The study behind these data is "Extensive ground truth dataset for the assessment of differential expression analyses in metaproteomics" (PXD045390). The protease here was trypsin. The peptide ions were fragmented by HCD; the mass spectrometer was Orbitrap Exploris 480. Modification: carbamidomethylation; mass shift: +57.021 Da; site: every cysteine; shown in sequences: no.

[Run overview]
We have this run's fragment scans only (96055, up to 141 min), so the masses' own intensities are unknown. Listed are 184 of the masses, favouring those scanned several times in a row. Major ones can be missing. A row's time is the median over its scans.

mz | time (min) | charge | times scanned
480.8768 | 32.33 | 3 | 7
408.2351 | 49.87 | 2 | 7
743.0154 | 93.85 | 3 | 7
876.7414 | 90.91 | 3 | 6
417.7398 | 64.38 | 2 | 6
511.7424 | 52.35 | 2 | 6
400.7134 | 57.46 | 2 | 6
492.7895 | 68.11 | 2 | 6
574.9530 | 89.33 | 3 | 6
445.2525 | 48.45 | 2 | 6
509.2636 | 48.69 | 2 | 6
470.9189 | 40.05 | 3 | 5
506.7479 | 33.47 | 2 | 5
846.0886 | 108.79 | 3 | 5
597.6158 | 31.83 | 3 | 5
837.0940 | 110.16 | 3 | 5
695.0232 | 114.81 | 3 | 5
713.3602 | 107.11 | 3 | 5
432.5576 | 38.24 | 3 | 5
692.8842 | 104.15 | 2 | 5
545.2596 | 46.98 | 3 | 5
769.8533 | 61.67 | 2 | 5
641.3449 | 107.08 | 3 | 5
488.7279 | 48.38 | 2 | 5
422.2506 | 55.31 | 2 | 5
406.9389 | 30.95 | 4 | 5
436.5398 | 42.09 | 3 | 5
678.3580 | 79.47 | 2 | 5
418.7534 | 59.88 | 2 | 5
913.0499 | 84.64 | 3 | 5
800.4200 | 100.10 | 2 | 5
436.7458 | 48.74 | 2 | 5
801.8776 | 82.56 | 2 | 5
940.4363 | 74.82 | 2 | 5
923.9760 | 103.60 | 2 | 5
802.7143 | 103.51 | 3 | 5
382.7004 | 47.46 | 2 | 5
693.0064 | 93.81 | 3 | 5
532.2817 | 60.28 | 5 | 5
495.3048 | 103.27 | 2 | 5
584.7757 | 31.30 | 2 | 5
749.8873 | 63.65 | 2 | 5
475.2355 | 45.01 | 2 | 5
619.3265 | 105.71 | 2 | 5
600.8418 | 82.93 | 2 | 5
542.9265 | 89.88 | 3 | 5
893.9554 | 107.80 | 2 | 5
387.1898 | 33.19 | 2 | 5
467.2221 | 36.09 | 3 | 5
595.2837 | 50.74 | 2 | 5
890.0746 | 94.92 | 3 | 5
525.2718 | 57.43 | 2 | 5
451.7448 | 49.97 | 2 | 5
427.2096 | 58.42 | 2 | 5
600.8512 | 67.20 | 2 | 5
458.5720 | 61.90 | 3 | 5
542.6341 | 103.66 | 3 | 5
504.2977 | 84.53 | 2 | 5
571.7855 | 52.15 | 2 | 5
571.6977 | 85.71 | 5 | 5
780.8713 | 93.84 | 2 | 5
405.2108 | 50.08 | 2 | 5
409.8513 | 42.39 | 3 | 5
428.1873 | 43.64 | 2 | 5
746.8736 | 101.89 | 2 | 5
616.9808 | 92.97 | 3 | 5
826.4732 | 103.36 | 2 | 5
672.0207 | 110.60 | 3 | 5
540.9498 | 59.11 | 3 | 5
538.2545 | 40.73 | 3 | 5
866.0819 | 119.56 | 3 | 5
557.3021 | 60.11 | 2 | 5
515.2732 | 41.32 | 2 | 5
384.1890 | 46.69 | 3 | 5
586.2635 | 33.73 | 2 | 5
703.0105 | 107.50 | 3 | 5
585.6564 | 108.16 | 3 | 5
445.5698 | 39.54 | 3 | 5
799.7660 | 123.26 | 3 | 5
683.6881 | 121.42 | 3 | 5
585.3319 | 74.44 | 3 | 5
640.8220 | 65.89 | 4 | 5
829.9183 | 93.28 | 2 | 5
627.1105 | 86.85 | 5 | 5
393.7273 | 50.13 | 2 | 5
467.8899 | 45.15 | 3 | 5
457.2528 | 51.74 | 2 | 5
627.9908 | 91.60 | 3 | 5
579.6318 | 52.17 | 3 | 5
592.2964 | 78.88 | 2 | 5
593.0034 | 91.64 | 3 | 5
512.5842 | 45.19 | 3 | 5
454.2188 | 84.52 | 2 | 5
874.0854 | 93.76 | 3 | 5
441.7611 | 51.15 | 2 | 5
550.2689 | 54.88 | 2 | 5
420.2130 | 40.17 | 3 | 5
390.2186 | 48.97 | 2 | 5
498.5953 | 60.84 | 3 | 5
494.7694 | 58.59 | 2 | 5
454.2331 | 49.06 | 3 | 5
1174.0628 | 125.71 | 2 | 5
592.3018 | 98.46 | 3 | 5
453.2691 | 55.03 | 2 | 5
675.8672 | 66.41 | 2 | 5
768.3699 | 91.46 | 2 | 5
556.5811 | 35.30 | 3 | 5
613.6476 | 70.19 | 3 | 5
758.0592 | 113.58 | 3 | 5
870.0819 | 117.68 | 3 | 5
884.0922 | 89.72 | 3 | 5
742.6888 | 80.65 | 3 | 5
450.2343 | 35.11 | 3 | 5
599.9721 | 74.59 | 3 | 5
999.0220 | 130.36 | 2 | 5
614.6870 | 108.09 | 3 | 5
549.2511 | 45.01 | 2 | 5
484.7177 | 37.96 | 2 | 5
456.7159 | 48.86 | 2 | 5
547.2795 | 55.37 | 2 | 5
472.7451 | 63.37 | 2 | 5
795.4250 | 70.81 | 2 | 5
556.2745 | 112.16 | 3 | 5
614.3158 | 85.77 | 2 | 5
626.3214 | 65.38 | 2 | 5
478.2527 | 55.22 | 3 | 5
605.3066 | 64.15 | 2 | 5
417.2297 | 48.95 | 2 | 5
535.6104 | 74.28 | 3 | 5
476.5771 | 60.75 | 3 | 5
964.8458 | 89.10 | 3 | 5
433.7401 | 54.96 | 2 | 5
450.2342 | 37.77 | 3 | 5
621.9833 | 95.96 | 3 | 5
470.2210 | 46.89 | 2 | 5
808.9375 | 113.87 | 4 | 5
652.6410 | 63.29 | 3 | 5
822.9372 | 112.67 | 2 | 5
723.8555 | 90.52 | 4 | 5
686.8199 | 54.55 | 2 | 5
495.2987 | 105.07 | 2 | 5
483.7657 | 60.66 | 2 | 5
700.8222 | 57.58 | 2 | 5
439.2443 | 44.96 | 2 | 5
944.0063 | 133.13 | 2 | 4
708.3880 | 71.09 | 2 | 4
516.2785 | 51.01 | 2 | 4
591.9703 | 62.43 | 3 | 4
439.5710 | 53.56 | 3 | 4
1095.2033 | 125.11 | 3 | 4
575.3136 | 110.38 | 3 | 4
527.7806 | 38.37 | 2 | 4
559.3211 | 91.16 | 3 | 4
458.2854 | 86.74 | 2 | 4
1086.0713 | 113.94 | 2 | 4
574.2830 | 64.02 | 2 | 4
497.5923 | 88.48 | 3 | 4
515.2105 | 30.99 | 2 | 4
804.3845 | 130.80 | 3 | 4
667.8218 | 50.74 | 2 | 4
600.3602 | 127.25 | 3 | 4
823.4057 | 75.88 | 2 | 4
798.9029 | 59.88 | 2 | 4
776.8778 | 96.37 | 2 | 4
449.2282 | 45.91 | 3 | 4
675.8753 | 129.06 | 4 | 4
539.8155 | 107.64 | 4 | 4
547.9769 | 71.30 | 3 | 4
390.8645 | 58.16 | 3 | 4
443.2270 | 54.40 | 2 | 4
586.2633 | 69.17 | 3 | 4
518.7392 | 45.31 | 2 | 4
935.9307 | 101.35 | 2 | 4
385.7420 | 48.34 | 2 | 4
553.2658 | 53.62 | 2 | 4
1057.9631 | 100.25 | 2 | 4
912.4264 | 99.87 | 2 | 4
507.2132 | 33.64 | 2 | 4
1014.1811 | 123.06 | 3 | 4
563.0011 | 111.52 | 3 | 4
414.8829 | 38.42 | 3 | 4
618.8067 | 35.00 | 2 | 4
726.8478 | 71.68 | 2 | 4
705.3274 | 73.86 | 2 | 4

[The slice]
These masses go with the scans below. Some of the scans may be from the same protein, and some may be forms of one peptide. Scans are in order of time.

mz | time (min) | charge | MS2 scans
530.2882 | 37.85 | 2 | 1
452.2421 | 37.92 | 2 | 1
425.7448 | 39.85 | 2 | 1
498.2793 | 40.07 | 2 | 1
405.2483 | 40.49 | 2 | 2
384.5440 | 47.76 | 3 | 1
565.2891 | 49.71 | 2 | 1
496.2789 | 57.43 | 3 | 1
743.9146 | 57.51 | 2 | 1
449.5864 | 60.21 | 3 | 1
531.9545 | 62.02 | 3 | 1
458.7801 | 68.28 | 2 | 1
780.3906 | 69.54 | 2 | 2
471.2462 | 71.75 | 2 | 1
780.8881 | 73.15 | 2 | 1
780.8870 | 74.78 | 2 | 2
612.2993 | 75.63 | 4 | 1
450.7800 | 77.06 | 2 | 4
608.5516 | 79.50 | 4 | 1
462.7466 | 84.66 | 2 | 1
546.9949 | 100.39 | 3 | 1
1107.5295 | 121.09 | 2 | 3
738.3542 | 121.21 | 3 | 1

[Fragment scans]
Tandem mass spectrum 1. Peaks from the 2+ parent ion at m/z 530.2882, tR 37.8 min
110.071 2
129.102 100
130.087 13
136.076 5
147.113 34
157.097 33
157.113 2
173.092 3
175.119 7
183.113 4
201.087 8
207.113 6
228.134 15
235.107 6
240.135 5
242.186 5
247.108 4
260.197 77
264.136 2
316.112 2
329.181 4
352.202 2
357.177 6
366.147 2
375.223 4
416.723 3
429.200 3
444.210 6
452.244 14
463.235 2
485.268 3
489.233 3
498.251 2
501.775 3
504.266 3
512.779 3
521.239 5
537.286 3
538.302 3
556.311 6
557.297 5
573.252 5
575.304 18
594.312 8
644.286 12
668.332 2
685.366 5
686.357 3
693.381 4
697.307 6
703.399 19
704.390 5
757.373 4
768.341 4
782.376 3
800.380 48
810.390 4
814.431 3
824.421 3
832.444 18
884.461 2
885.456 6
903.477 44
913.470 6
Annotated peaks:
147.113: y1
260.197: y2
375.223: y3
504.266: y4
575.304: y5
703.399: y6
352.202: y6²⁺
832.444: y7
416.723: y7²⁺
903.477: y8
452.244: y8²⁺
501.775: y9²⁺
157.097: b2
228.134: b3
357.177: b4
485.268: b5
556.311: b6
800.380: b8
913.470: b9
130.087: y1-NH3
242.186: y2-H2O
557.297: y5-H2O
814.431: y7-H2O
885.456: y8-H2O
538.302: b6-H2O
668.332: b7-NH3
782.376: b8-H2O
129.102: a2
329.181: a4
173.092: int(AE-CO)
201.087: int(AE)
316.112: int(AED)
429.200: int(AEDL)
444.210: int(KAED)
Proposed peptide: GVAEKAEDLK
Assignment confidence: very strong, 99%
Protein: Dehydrogenase (RL0478, Q1MM31, Rhizobium johnstonii)

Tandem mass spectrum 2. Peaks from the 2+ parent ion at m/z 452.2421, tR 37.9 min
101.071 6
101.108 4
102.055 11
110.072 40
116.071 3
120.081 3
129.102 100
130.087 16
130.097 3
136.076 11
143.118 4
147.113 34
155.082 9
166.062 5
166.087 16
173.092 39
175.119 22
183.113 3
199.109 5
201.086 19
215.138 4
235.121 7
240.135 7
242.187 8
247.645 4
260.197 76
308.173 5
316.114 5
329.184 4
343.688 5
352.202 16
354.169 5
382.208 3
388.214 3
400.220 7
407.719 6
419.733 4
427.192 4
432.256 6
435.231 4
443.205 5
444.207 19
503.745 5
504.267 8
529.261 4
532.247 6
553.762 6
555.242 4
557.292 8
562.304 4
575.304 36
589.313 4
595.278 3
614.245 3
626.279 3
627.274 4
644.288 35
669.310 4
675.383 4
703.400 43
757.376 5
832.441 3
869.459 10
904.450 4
Relative to scan 1, the neutral mass is about 156.09 Da lighter. Shared peaks include scan 1's y1, y2, y4, y5, y6, y6²⁺ and y7. Moved by the same mass: that scan's b4 to 201.086 (b2 here), b5 to 329.184 (b3 here), b6 to 400.220 (b4 here), b8 to 644.288 (b6 here), b9 to 757.376 (b7 here).
Annotated peaks:
147.113: y1
260.197: y2
504.267: y4
575.304: y5
703.400: y6
352.202: y6²⁺
832.441: y7
201.086: b2
329.184: b3
400.220: b4
529.261: b5
644.288: b6
757.376: b7
129.102: y1-H2O
130.087: y1-NH3
242.187: y2-H2O
557.292: y5-H2O
343.688: y6-NH3²⁺
407.719: y7-H2O²⁺
382.208: b4-H2O
626.279: b6-H2O
173.092: a2
316.114: int(AED)
444.207: int(KAED)
101.108: Imm-K
102.055: Imm-E
Proposed peptide: AEKAEDLK
Assignment confidence: very strong, 99%
Protein: Dehydrogenase (RL0478, Q1MM31, Rhizobium johnstonii)

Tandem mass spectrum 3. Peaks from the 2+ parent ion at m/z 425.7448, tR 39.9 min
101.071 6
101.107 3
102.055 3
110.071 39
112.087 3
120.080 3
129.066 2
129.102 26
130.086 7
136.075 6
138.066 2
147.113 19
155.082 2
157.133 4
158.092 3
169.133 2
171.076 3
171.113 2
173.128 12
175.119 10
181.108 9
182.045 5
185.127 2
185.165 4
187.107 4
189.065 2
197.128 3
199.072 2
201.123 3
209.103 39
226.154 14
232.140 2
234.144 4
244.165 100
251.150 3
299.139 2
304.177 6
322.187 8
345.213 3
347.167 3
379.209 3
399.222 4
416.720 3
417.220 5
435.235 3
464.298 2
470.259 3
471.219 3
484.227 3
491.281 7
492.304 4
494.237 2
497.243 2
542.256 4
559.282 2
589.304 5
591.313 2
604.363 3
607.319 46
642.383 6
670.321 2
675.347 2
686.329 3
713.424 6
Annotated peaks:
147.113: y1
244.165: y2
642.383: y6
713.424: y7
209.103: b2
322.187: b3
379.209: b4
607.319: b6
129.102: y1-H2O
130.086: y1-NH3
226.154: y2-H2O
304.177: b3-H2O
589.304: b6-H2O
181.108: a2
157.133: int(AI-CO)
171.113: int(IG)
185.127: int(AI)
399.222: int(IGLD)
101.107: Imm-K
110.071: Imm-H
Proposed peptide: HAIGLDPK
Assignment confidence: very strong, 99%
Protein: TPR repeat family protein (RL4131, Q1MBR3, Rhizobium johnstonii)

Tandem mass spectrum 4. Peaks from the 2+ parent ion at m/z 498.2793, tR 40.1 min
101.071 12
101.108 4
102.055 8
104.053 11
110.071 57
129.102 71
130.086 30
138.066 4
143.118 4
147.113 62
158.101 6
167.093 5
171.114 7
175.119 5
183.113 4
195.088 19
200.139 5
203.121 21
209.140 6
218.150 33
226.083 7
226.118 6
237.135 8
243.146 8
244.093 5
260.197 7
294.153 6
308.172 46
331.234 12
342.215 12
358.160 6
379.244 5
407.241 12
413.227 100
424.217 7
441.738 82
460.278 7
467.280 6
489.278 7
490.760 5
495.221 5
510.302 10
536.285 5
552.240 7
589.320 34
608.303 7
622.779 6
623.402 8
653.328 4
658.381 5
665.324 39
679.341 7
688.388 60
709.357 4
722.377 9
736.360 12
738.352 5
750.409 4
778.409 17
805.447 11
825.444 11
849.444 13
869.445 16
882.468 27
Annotated peaks:
147.113: y1
218.150: y2
331.234: y3
460.278: y4
589.320: y5
688.388: y6
825.444: y7
413.227: y7²⁺
882.468: y8
441.738: y8²⁺
171.114: b2
308.172: b3
407.241: b4
536.285: b5
665.324: b6
778.409: b7
849.444: b8
129.102: y1-H2O
130.086: y1-NH3
200.139: y2-H2O
143.118: a2
379.244: a4
750.409: a7
489.278: parent-H2O²⁺
167.093: int(GH-CO)
195.088: int(GH)
209.140: int(HV-CO)
237.135: int(HV)
358.160: int(VEE)
495.221: int(HVEE)
101.108: Imm-K
102.055: Imm-E
110.071: Imm-H
Proposed peptide: IGHVEEIAK
Assignment confidence: very strong, 99%
Protein: Dehydrogenase (RL0478, Q1MM31, Rhizobium johnstonii)

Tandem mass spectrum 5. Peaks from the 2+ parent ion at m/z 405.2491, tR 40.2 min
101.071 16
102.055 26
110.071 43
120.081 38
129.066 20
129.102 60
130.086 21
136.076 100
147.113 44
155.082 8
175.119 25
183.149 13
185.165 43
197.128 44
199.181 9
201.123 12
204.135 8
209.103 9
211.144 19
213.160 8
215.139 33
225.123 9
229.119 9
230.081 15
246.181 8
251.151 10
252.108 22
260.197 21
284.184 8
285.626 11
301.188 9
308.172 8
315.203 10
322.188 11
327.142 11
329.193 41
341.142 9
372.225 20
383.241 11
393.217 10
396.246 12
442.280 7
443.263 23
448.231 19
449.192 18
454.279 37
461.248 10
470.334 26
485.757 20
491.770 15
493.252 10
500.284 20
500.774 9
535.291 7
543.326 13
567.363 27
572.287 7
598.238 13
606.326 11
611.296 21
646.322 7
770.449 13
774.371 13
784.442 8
Annotated peaks: none
Proposed peptide: no peptide assigned
A peptide near this m/z would explain some peaks: NHPVYYAGPAK, charge 3, m/z 406.21; its peaks: y1 147.113, b2 252.108, y3 315.203, y4 372.225, y5 443.263, b4 448.231, y6 606.326, b5 611.296

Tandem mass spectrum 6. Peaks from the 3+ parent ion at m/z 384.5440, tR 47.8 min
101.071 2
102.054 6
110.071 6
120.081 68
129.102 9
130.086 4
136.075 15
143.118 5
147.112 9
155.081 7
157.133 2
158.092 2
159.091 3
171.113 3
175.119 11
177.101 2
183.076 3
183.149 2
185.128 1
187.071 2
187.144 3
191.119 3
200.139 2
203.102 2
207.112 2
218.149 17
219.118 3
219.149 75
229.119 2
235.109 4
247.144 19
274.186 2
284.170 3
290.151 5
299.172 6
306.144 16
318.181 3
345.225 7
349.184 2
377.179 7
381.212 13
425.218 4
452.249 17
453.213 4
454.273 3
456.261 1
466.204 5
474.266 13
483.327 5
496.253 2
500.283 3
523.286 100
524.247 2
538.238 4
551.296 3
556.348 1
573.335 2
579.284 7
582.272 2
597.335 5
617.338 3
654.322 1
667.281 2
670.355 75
Annotated peaks:
175.119: y1
274.186: y2
345.225: y3
474.266: y4
573.335: y5
466.204: b5
579.284: b6
290.151: b6²⁺
158.092: y1-NH3
456.261: y4-H2O
102.054: a1
551.296: a6
110.071: Imm-H
Proposed peptide: EHAAGLVEAVR
Assignment confidence: strong, 90%
Protein: ThuA-like domain-containing protein (RL4659, Q1MA97, Rhizobium johnstonii)

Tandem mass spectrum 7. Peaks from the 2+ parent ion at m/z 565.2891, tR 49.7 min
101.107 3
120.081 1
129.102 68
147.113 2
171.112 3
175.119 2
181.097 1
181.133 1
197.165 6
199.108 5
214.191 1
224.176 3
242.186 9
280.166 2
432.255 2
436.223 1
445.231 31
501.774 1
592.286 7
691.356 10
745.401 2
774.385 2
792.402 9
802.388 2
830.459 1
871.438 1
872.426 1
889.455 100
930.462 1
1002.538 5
Annotated peaks: none
Proposed peptide: unidentified

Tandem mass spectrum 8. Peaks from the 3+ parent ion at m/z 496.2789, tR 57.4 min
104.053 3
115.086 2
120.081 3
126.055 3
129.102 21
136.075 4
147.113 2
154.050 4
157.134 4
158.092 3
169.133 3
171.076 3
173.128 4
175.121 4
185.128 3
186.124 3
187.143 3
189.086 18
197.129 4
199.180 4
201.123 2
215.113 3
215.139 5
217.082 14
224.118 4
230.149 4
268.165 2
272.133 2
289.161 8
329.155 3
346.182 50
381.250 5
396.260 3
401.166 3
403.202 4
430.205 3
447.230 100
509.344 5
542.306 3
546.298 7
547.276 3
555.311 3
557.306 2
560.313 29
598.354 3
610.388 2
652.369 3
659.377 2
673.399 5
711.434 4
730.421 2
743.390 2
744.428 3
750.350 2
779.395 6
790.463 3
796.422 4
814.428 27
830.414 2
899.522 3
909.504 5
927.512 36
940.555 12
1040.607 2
Annotated peaks:
175.121: y1
289.161: y3
346.182: y4
447.230: y5
224.118: y5²⁺
560.313: y6
673.399: y7
744.428: y8
940.555: y10
217.082: b2
547.276: b5
743.390: b7
814.428: b8
927.512: b9
1040.607: b10
158.092: y1-NH3
215.113: y2-NH3
272.133: y3-NH3
329.155: y4-NH3
430.205: y5-NH3
542.306: y6-H2O
401.166: b4-H2O
796.422: b8-H2O
909.504: b9-H2O
189.086: a2
899.522: a9
157.134: int(AL-CO)
169.133: int(PV-CO)
185.128: int(AL)
187.143: int(IT-CO)
197.129: int(PV)
215.139: int(IT)
230.149: int(TK)
268.165: int(PVA)
381.250: int(PVAL)
396.260: int(KPVA)
Proposed peptide: SETTKPVALITGGGR
Assignment confidence: very strong, 99%
Protein: Dehydrogenase (RL0478, Q1MM31, Rhizobium johnstonii)
Probable second peptide in the scan: KASAAQMAAIGSGLGR, charge 3, m/z 496.93; its peaks: y6 546.298, b6 557.306, y7 659.377, y8 730.421, b9 830.414

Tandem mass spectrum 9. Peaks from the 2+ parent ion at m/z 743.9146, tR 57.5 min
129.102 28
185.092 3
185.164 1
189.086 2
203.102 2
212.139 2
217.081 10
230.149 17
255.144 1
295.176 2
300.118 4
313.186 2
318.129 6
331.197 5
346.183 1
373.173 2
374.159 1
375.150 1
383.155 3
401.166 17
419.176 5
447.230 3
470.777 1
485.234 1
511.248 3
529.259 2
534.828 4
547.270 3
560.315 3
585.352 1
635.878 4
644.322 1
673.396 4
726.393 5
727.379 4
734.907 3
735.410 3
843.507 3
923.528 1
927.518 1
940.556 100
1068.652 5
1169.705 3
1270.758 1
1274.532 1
The same neutral mass as scan 8, at another charge and at about the same time. Recurring here: that scan's b2, b5, b9, y4, y5, y6, y7 and y10.
Annotated peaks:
346.183: y4
447.230: y5
560.315: y6
673.396: y7
843.507: y9
940.556: y10
470.777: y10²⁺
1068.652: y11
534.828: y11²⁺
1169.705: y12
585.352: y12²⁺
1270.758: y13
635.878: y13²⁺
217.081: b2
318.129: b3
419.176: b4
547.270: b5
644.322: b6
927.518: b9
923.528: y10-NH3
300.118: b3-H2O
401.166: b4-H2O
529.259: b5-H2O
189.086: a2
734.907: parent-H2O²⁺
185.092: int(TT-H2O)
203.102: int(TT)
212.139: int(TK-H2O)
230.149: int(TK)
313.186: int(TTK-H2O)
331.197: int(TTK)
735.410: parent-H2O²⁺ isotope
Proposed peptide: SETTKPVALITGGGR
Assignment confidence: very strong, 99%
Protein: Dehydrogenase (RL0478, Q1MM31, Rhizobium johnstonii)

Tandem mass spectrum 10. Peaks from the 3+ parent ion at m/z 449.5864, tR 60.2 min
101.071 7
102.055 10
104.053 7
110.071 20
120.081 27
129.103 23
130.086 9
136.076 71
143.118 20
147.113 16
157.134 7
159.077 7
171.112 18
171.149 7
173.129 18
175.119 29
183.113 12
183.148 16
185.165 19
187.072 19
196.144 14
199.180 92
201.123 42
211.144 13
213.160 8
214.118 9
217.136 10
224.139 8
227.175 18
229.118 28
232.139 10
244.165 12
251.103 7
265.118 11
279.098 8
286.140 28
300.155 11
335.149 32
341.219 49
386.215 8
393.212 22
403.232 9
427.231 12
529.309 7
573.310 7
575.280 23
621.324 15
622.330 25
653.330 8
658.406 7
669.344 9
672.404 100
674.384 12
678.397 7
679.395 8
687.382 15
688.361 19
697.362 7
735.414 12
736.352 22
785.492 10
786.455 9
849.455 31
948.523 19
Annotated peaks:
147.113: y1
244.165: y2
341.219: y3
171.112: y3²⁺
622.330: y6
735.414: y7
849.455: y8
948.523: y9
229.118: b2
300.155: b3
129.103: y1-H2O
130.086: y1-NH3
201.123: a2
286.140: int(DAV)
110.071: Imm-H
Proposed peptide: IDAVVNLSGHPPK
Assignment confidence: very strong, 99%
Protein: Dehydrogenase (RL0478, Q1MM31, Rhizobium johnstonii)

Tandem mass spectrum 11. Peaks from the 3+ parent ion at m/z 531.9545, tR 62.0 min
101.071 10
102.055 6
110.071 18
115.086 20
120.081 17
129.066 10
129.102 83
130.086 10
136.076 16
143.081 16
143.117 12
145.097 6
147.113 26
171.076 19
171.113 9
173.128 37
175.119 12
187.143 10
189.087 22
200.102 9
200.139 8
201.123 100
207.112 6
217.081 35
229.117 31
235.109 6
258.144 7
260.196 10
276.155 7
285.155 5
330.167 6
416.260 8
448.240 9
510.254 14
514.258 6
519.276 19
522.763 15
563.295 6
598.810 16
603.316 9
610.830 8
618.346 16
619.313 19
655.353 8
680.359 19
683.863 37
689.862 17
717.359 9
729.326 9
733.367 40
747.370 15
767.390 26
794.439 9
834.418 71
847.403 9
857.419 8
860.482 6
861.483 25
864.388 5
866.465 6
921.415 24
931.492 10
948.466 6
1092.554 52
Annotated peaks:
147.113: y1
794.439: y8
931.492: y9
563.295: y11²⁺
598.810: y12²⁺
655.353: y13²⁺
683.863: y14²⁺
285.155: b4
129.102: y1-H2O
130.086: y1-NH3
200.139: a3
110.071: Imm-H
120.081: Imm-F
Proposed peptide: GGLGLAGHHGALATSFK
Assignment confidence: strong, 90%
Protein: ThuA-like domain-containing protein (RL4659, Q1MA97, Rhizobium johnstonii)
Probable second peptide in the scan: DLTDVATAEK, charge 2, m/z 531.77; its peaks: b2 229.117, y2 276.155, b3 330.167, y4 448.240, y5 519.276, y6 618.346, y7 733.367, y8 834.418

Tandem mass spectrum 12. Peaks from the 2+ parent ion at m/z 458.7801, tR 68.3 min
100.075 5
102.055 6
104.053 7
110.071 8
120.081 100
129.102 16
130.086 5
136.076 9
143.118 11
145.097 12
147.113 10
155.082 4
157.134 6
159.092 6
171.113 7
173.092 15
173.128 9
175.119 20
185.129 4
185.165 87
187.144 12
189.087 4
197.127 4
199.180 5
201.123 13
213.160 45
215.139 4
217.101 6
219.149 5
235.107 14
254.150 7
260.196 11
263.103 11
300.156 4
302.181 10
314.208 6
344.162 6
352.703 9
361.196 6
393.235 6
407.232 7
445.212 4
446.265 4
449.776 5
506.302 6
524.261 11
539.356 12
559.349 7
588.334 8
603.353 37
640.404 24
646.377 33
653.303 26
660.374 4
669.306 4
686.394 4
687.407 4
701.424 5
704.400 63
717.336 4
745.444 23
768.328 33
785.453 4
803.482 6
Annotated peaks:
147.113: y1
260.196: y2
407.232: y3
506.302: y4
603.353: y5
302.181: y5²⁺
704.400: y6
352.703: y6²⁺
213.160: b2
314.208: b3
129.102: y1-H2O
130.086: y1-NH3
539.356: y5-CH4SO
640.404: y6-CH4SO
686.394: y6-H2O
785.453: y7-H2O
393.235: y7-H2O²⁺
185.165: a2
449.776: parent-H2O²⁺
344.162: int(PVM(ox))
445.212: int(TPVM(ox))
104.053: Imm-M
Proposed peptide: LVTPVM(ox)LK
Assignment confidence: very strong, 99%
Protein: Dehydrogenase (RL0478, Q1MM31, Rhizobium johnstonii)

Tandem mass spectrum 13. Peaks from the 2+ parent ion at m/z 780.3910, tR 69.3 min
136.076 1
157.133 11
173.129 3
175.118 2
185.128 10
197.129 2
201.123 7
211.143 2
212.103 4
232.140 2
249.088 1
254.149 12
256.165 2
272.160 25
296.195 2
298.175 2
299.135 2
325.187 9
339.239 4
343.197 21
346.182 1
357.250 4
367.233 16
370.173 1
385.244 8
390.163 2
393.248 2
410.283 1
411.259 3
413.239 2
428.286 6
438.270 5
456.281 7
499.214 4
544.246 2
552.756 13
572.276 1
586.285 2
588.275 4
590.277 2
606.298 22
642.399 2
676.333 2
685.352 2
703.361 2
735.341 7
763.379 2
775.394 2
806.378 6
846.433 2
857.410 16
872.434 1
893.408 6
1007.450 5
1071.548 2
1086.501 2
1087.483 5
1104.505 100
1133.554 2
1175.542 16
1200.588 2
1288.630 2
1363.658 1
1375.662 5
Annotated peaks:
175.118: y1
232.140: y2
346.182: y3
606.298: y5
735.341: y6
806.378: y7
893.408: y8
1007.450: y9
1104.505: y10
552.756: y10²⁺
1175.542: y11
588.275: y11²⁺
1288.630: y12
1375.662: y13
185.128: b2
272.160: b3
385.244: b4
456.281: b5
1086.501: y10-H2O
1087.483: y10-NH3
544.246: y10-NH3²⁺
254.149: b3-H2O
367.233: b4-H2O
438.270: b5-H2O
157.133: a2
357.250: a4
428.286: a5
173.129: int(IS-CO)
201.123: int(IS)
212.103: int(PN)
299.135: int(PNS)
370.173: int(APNS)
390.163: int(EPY)
499.214: int(PNSAE)
136.076: Imm-Y
Proposed peptide: AISLAPNSAEPYNGR
Assignment confidence: very strong, 99%
Protein: TPR repeat family protein (RL4131, Q1MBR3, Rhizobium johnstonii)
Probable second peptide in the scan: VPYETIPGTPQSRD, charge 2, m/z 780.39; its peaks: b2 197.129, b5 590.277, b6 703.361, y8 857.410, y10 1071.548, y11 1200.588

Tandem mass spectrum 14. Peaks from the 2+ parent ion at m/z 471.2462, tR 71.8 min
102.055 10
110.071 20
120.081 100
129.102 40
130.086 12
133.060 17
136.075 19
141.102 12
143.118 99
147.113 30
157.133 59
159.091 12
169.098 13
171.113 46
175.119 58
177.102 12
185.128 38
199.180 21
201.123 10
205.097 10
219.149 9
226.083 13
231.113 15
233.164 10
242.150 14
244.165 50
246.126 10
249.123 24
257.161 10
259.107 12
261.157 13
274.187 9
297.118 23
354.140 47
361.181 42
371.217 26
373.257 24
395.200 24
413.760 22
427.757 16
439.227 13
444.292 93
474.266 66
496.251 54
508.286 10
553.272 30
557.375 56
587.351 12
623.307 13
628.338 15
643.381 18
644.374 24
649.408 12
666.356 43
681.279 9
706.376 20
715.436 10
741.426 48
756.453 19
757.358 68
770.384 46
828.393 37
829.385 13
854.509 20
Annotated peaks:
147.113: y1
395.200: y3
508.286: y4
623.307: y5
770.384: y6
171.113: b2
129.102: y1-H2O
130.086: y1-NH3
246.126: y4-NH3²⁺
143.118: a2
120.081: Imm-F
Proposed peptide: AVFDLTM(ox)K with an M+1 precursor
Assignment confidence: strong, 85%
Lower-ranked matches: anything else (very weak, 15%)
Protein: Dehydrogenase (RL0478, Q1MM31, Rhizobium johnstonii)

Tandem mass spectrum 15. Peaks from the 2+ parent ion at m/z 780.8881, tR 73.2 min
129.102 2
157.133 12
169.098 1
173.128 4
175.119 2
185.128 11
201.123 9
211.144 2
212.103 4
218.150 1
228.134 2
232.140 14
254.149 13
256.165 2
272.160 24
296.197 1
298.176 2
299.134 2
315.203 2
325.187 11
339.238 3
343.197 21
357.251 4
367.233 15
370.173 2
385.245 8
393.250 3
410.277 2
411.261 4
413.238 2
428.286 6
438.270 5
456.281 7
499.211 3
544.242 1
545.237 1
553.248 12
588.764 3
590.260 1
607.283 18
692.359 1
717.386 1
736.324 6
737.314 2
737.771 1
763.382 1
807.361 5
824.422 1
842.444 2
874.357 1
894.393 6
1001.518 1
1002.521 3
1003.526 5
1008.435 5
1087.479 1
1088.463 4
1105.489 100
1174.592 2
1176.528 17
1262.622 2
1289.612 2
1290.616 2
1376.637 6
Against scan 13, the neutral mass is about 0.99 Da heavier. Recurring here: scan 13's b2, b3, b4, b5, y1 and y2. Moved by the same mass: that scan's y5 to 607.283, y6 to 736.324, y7 to 807.361, y8 to 894.393, y9 to 1008.435.
Annotated peaks:
175.119: y1
232.140: y2
607.283: y5
736.324: y6
807.361: y7
894.393: y8
1008.435: y9
1105.489: y10
553.248: y10²⁺
1176.528: y11
588.764: y11²⁺
1289.612: y12
1376.637: y13
185.128: b2
272.160: b3
385.245: b4
456.281: b5
590.260: y5-NH3
1087.479: y10-H2O
1088.463: y10-NH3
544.242: y10-H2O²⁺
254.149: b3-H2O
367.233: b4-H2O
438.270: b5-H2O
157.133: a2
357.251: a4
428.286: a5
169.098: int(AP)
173.128: int(IS-CO)
201.123: int(IS)
212.103: int(PN)
299.134: int(PNS)
370.173: int(APNS)
499.211: int(PNSAE)
1290.616: y12 isotope
Proposed peptide: AISLAPNSAEPYN(deam)GR
Assignment confidence: very strong, 98%
Protein: TPR repeat family protein (RL4131, Q1MBR3, Rhizobium johnstonii)

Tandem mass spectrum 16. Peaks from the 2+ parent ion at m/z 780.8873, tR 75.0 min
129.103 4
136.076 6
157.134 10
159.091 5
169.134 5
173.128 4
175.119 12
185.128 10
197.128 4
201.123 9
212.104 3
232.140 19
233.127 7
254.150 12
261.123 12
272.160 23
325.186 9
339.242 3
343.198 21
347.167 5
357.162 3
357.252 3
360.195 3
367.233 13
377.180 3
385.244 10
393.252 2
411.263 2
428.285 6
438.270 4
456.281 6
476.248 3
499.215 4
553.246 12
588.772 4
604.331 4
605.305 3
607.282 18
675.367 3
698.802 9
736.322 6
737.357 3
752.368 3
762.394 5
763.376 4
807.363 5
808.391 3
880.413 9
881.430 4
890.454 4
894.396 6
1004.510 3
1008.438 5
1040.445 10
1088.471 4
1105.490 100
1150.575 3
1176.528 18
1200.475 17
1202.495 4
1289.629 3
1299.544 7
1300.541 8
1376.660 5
Same precursor as scan 15, but 2 min later. Recurring here: that scan's y6, y7, y8, y9, y10, y10²⁺, y11 and y11²⁺.
Annotated peaks:
175.119: y1
232.140: y2
347.167: y3
607.282: y5
736.322: y6
807.363: y7
894.396: y8
1008.438: y9
1105.490: y10
553.246: y10²⁺
1176.528: y11
588.772: y11²⁺
185.128: b2
272.160: b3
385.244: b4
456.281: b5
1088.471: y10-NH3
254.150: b3-H2O
367.233: b4-H2O
438.270: b5-H2O
157.134: a2
357.252: a4
428.285: a5
173.128: int(IS-CO)
201.123: int(IS)
212.104: int(PN)
233.127: int(PY-CO)
261.123: int(PY)
499.215: int(PNSAE)
136.076: Imm-Y
Proposed peptide: AISLAPNSAEPYN(deam)GR
Assignment confidence: very strong, 98%
Protein: TPR repeat family protein (RL4131, Q1MBR3, Rhizobium johnstonii)

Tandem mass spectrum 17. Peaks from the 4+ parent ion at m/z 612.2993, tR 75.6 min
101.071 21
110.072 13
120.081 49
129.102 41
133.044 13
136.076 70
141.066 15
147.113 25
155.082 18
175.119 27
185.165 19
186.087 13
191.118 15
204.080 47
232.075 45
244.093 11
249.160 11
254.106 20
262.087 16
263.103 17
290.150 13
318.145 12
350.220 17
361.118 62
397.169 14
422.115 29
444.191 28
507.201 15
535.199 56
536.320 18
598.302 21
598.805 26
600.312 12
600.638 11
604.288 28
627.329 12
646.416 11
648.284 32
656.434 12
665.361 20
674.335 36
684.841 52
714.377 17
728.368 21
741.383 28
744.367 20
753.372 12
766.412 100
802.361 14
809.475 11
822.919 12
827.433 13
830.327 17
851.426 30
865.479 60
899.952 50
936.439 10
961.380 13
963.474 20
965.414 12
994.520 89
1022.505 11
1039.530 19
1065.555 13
Annotated peaks:
147.113: y1
674.335: y6
627.329: y11²⁺
684.841: y12²⁺
741.383: y13²⁺
822.919: y14²⁺
851.426: y15²⁺
899.952: y16²⁺
262.087: b2
422.115: b3
535.199: b4
648.284: b5
802.361: b7
965.414: b8
129.102: y1-H2O
318.145: int(PGY)
110.072: Imm-H
133.044: Imm-C(cam)
136.076: Imm-Y
Proposed peptide: M(ox)NCILPGYIDSLNHKPETAEK
Assignment confidence: moderate, 65%
Lower-ranked matches: M(ox)NCLLPGYIDSLNHKPETAEK (very weak, 30%)
Protein: Dehydrogenase (RL0478, Q1MM31, Rhizobium johnstonii)
Probable second peptide in the scan: CAEVTEFTLR, charge 2, m/z 613.30; its peaks: y1 175.119, b2 232.075, b3 361.118, y4 536.320, y5 665.361, y6 766.412, y7 865.479, y8 994.520, y9 1065.555

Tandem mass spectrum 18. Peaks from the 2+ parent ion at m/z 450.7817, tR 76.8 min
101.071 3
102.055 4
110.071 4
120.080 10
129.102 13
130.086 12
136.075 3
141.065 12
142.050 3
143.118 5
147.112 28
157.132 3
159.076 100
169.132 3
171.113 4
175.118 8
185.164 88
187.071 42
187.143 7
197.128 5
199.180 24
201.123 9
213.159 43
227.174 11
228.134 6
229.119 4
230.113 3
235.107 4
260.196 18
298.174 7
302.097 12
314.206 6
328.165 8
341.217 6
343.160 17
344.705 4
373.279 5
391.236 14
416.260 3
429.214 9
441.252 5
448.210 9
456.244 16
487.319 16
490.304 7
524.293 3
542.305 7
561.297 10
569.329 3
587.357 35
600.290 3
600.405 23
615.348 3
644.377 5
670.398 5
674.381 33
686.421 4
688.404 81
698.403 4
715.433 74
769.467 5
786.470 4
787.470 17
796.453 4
Compared with scan 12, this peptide measures about 16.00 Da lighter. The peaks in common include scan 12's b2, b3, y1 and y2. Shifted by that mass, divided by the ion's charge: that scan's y3 to 391.236, y4 to 490.304, y5 to 587.357, y6 to 688.404, y6²⁺ to 344.705.
Annotated peaks:
147.112: y1
260.196: y2
391.236: y3
490.304: y4
587.357: y5
688.404: y6
344.705: y6²⁺
787.470: y7
213.159: b2
314.206: b3
129.102: y1-H2O
130.086: y1-NH3
670.398: y6-H2O
769.467: y7-H2O
185.164: a2
298.174: int(VTP)
328.165: int(PVM)
429.214: int(TPVM)
441.252: int(PVML)
Proposed peptide: LVTPVMLK
Assignment confidence: very strong, 99%
Protein: Dehydrogenase (RL0478, Q1MM31, Rhizobium johnstonii)
Probable second peptide in the scan: DADLNLIK, charge 2, m/z 451.25; its peaks: b2 187.071, b3 302.097, y3 373.279, y4 487.319, y5 600.405, y6 715.433, y7 786.470

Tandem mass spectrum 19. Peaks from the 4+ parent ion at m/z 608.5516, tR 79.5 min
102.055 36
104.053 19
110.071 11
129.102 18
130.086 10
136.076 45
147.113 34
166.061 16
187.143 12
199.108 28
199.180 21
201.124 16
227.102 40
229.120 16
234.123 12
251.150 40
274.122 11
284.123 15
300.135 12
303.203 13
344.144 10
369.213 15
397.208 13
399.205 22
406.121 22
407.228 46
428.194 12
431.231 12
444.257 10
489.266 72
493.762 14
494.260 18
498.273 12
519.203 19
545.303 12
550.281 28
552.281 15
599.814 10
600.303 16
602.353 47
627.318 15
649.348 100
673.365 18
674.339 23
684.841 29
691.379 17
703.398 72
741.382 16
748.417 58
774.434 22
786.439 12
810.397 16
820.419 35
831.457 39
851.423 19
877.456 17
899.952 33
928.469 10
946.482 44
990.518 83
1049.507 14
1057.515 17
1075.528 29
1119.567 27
Annotated peaks:
147.113: y1
674.339: y6
684.841: y12²⁺
741.382: y13²⁺
851.423: y15²⁺
899.952: y16²⁺
600.303: y16³⁺
406.121: b3
519.203: b4
129.102: y1-H2O
130.086: y1-NH3
102.055: Imm-E
104.053: Imm-M
110.071: Imm-H
136.076: Imm-Y
Proposed peptide: MNCILPGYIDSLNHKPETAEK with an M+1 precursor
Assignment confidence: weak, 60%
Lower-ranked matches: MNCLLPGYIDSLNHKPETAEK with an M+1 precursor (very weak, 30%)
Protein: Dehydrogenase (RL0478, Q1MM31, Rhizobium johnstonii)

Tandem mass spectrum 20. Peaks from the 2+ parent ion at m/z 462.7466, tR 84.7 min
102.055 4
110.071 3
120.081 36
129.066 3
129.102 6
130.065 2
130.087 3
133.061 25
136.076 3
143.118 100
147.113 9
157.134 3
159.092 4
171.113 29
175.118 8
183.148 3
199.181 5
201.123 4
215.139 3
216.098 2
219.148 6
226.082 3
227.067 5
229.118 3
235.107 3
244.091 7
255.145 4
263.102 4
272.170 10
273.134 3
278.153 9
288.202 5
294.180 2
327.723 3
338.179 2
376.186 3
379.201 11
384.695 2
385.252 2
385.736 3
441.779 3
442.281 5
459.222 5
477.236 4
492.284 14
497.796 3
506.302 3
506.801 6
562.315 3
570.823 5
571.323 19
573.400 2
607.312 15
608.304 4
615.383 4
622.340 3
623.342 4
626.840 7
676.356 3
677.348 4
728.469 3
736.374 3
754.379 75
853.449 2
Annotated peaks:
147.113: y1
278.153: y2
379.201: y3
492.284: y4
607.312: y5
754.379: y6
853.449: y7
171.113: b2
129.102: y1-H2O
130.087: y1-NH3
736.374: y6-H2O
143.118: a2
201.123: int(DL-CO)
215.139: int(LT)
229.118: int(DL)
235.107: int(FD-CO)
263.102: int(FD)
376.186: int(FDL)
477.236: int(FDLT)
120.081: Imm-F
Proposed peptide: AVFDLTMK
Assignment confidence: very strong, 99%
Protein: Dehydrogenase (RL0478, Q1MM31, Rhizobium johnstonii)

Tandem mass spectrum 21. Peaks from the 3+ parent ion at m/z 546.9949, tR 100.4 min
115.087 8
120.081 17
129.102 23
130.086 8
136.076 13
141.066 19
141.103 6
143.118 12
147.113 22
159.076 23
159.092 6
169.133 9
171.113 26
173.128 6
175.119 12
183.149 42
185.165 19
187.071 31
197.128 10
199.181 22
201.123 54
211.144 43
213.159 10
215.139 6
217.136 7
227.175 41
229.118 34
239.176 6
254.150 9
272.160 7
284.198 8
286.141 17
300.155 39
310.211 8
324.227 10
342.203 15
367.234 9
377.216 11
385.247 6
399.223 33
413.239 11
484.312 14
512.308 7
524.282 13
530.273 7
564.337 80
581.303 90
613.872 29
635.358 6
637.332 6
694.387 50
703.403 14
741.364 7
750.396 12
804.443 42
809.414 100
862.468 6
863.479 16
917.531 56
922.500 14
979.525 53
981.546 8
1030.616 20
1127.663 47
Annotated peaks:
147.113: y1
703.403: y6
804.443: y7
917.531: y8
1030.616: y9
1127.663: y10
564.337: y10²⁺
613.872: y11²⁺
187.071: b2
300.155: b3
413.239: b4
512.308: b5
129.102: y1-H2O
130.086: y1-NH3
159.076: a2
272.160: a3
385.247: a4
484.312: a5
310.211: int(LVP)
324.227: int(PII)
342.203: int(DLL)
Proposed peptide: ADLLVPIITGEKLEK
Assignment confidence: very strong, 99%
Protein: ThuA-like domain-containing protein (RL4659, Q1MA97, Rhizobium johnstonii)
Probable second peptide in the scan: LGIDLGFTTR, charge 2, m/z 546.81; its peaks: b2 171.113, y1 175.119, b3 284.198, y3 377.216, b4 399.223, y4 524.282, y5 581.303, y6 694.387, y7 809.414, y8 922.500, y9 979.525

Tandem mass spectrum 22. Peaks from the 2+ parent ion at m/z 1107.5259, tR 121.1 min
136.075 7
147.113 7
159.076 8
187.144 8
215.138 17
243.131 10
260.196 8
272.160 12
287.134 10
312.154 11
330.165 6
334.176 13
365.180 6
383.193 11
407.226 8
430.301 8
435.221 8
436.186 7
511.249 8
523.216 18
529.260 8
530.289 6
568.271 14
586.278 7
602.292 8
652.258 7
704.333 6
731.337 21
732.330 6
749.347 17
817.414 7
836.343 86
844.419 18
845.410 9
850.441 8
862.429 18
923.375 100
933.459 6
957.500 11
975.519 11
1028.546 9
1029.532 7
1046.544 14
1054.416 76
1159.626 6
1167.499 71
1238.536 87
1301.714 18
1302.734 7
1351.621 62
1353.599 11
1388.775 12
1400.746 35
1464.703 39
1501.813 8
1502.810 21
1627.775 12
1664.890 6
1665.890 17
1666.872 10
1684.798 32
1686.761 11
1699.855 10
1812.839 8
Annotated peaks:
147.113: y1
436.186: y3
523.216: y4
652.258: y5
836.343: y7
923.375: y8
1054.416: y9
1167.499: y10
1238.536: y11
1351.621: y12
1464.703: y13
1627.775: y14
1684.798: y15
1812.839: y16
243.131: b2
330.165: b3
529.260: b5
586.278: b6
749.347: b7
862.429: b8
975.519: b9
1046.544: b10
1159.626: b11
312.154: b3-H2O
383.193: b4-H2O
511.249: b5-H2O
568.271: b6-H2O
731.337: b7-H2O
844.419: b8-H2O
845.410: b8-NH3
957.500: b9-H2O
1028.546: b10-H2O
1029.532: b10-NH3
215.138: a2
159.076: int(SA)
272.160: int(LSA)
287.134: int(SAQ)
334.176: int(GYL)
136.075: Imm-Y
Proposed peptide: ELSAQGYLLALMSPSESCEK with an M+1 precursor
Assignment confidence: very strong, 99%
Protein: Dehydrogenase (RL0478, Q1MM31, Rhizobium johnstonii)

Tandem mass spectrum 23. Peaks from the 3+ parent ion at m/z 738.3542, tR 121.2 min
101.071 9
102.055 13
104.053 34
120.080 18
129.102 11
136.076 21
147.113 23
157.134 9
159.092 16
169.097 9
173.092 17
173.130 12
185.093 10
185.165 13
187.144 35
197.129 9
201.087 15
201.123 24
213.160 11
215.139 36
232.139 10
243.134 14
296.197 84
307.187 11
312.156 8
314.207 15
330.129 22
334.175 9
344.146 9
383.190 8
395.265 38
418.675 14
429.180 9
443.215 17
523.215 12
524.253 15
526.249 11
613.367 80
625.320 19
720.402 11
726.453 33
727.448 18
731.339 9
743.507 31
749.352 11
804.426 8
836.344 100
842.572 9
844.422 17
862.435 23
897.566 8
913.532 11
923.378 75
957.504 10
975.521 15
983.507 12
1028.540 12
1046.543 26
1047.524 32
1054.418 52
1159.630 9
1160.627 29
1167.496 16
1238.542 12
Annotated peaks:
147.113: y1
523.215: y4
836.344: y7
418.675: y7²⁺
923.378: y8
1054.418: y9
1167.496: y10
1238.542: y11
243.134: b2
749.352: b7
862.435: b8
975.521: b9
1046.543: b10
1159.630: b11
129.102: y1-H2O
312.156: b3-H2O
383.190: b4-H2O
731.339: b7-H2O
844.422: b8-H2O
957.504: b9-H2O
1028.540: b10-H2O
102.055: a1
215.139: a2
173.130: int(LS-CO)
185.093: int(SP)
201.123: int(LS)
334.175: int(GYL)
101.071: Imm-Q
104.053: Imm-M
136.076: Imm-Y
Proposed peptide: ELSAQGYLLALMSPSESCEK
Assignment confidence: very strong, 99%
Protein: Dehydrogenase (RL0478, Q1MM31, Rhizobium johnstonii)

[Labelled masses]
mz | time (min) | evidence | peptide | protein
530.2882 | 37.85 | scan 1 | GVAEKAEDLK | Dehydrogenase (Q1MM31)
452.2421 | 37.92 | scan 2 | AEKAEDLK | Dehydrogenase (Q1MM31)
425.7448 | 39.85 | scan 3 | HAIGLDPK | TPR repeat family protein (Q1MBR3)
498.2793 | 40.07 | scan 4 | IGHVEEIAK | Dehydrogenase (Q1MM31)
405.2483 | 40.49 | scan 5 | unknown | -
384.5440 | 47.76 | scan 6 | EHAAGLVEAVR | ThuA-like domain-containing protein (Q1MA97)
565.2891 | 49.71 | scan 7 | unknown | -
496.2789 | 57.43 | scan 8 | SETTKPVALITGGGR | Dehydrogenase (Q1MM31)
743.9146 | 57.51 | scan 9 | SETTKPVALITGGGR | Dehydrogenase (Q1MM31)
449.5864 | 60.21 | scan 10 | IDAVVNLSGHPPK | Dehydrogenase (Q1MM31)
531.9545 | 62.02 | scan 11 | GGLGLAGHHGALATSFK | ThuA-like domain-containing protein (Q1MA97)
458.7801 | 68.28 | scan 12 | LVTPVM(ox)LK | Dehydrogenase (Q1MM31)
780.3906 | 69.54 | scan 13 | AISLAPNSAEPYNGR | TPR repeat family protein (Q1MBR3)
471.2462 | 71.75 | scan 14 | AVFDLTM(ox)K with an M+1 precursor | Dehydrogenase (Q1MM31)
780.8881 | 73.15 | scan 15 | AISLAPNSAEPYN(deam)GR | TPR repeat family protein (Q1MBR3)
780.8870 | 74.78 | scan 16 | AISLAPNSAEPYN(deam)GR | TPR repeat family protein (Q1MBR3)
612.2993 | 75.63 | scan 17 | M(ox)NCILPGYIDSLNHKPETAEK (I or L uncertain) | Dehydrogenase (Q1MM31)
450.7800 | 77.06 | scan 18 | LVTPVMLK | Dehydrogenase (Q1MM31)
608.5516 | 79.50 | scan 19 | MNCILPGYIDSLNHKPETAEK with an M+1 precursor (I or L uncertain) | Dehydrogenase (Q1MM31)
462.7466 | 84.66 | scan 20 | AVFDLTMK | Dehydrogenase (Q1MM31)
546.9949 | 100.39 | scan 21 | ADLLVPIITGEKLEK | ThuA-like domain-containing protein (Q1MA97)
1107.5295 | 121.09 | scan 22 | ELSAQGYLLALMSPSESCEK with an M+1 precursor | Dehydrogenase (Q1MM31)
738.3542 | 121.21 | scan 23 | ELSAQGYLLALMSPSESCEK | Dehydrogenase (Q1MM31)

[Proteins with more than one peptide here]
- Scans 1, 2, 4, 8, 9, 10, 12, 14, 17, 18, 19, 20, 22 and 23: 9 peptides of Dehydrogenase (RL0478, Q1MM31, Rhizobium johnstonii). These scans cover residues 2-16, 25-44, 56-73, 78-90, 118-125, 174-194 and 200-208 of its 236 residues.
- Scans 3, 13, 15 and 16: 2 peptides of TPR repeat family protein (RL4131, Q1MBR3, Rhizobium johnstonii). These scans cover residues 198-212 and 265-272 of its 289 residues.
- Scans 6, 11 and 21: 3 peptides of ThuA-like domain-containing protein (RL4659, Q1MA97, Rhizobium johnstonii). These scans cover residues 51-93 of its 214 residues.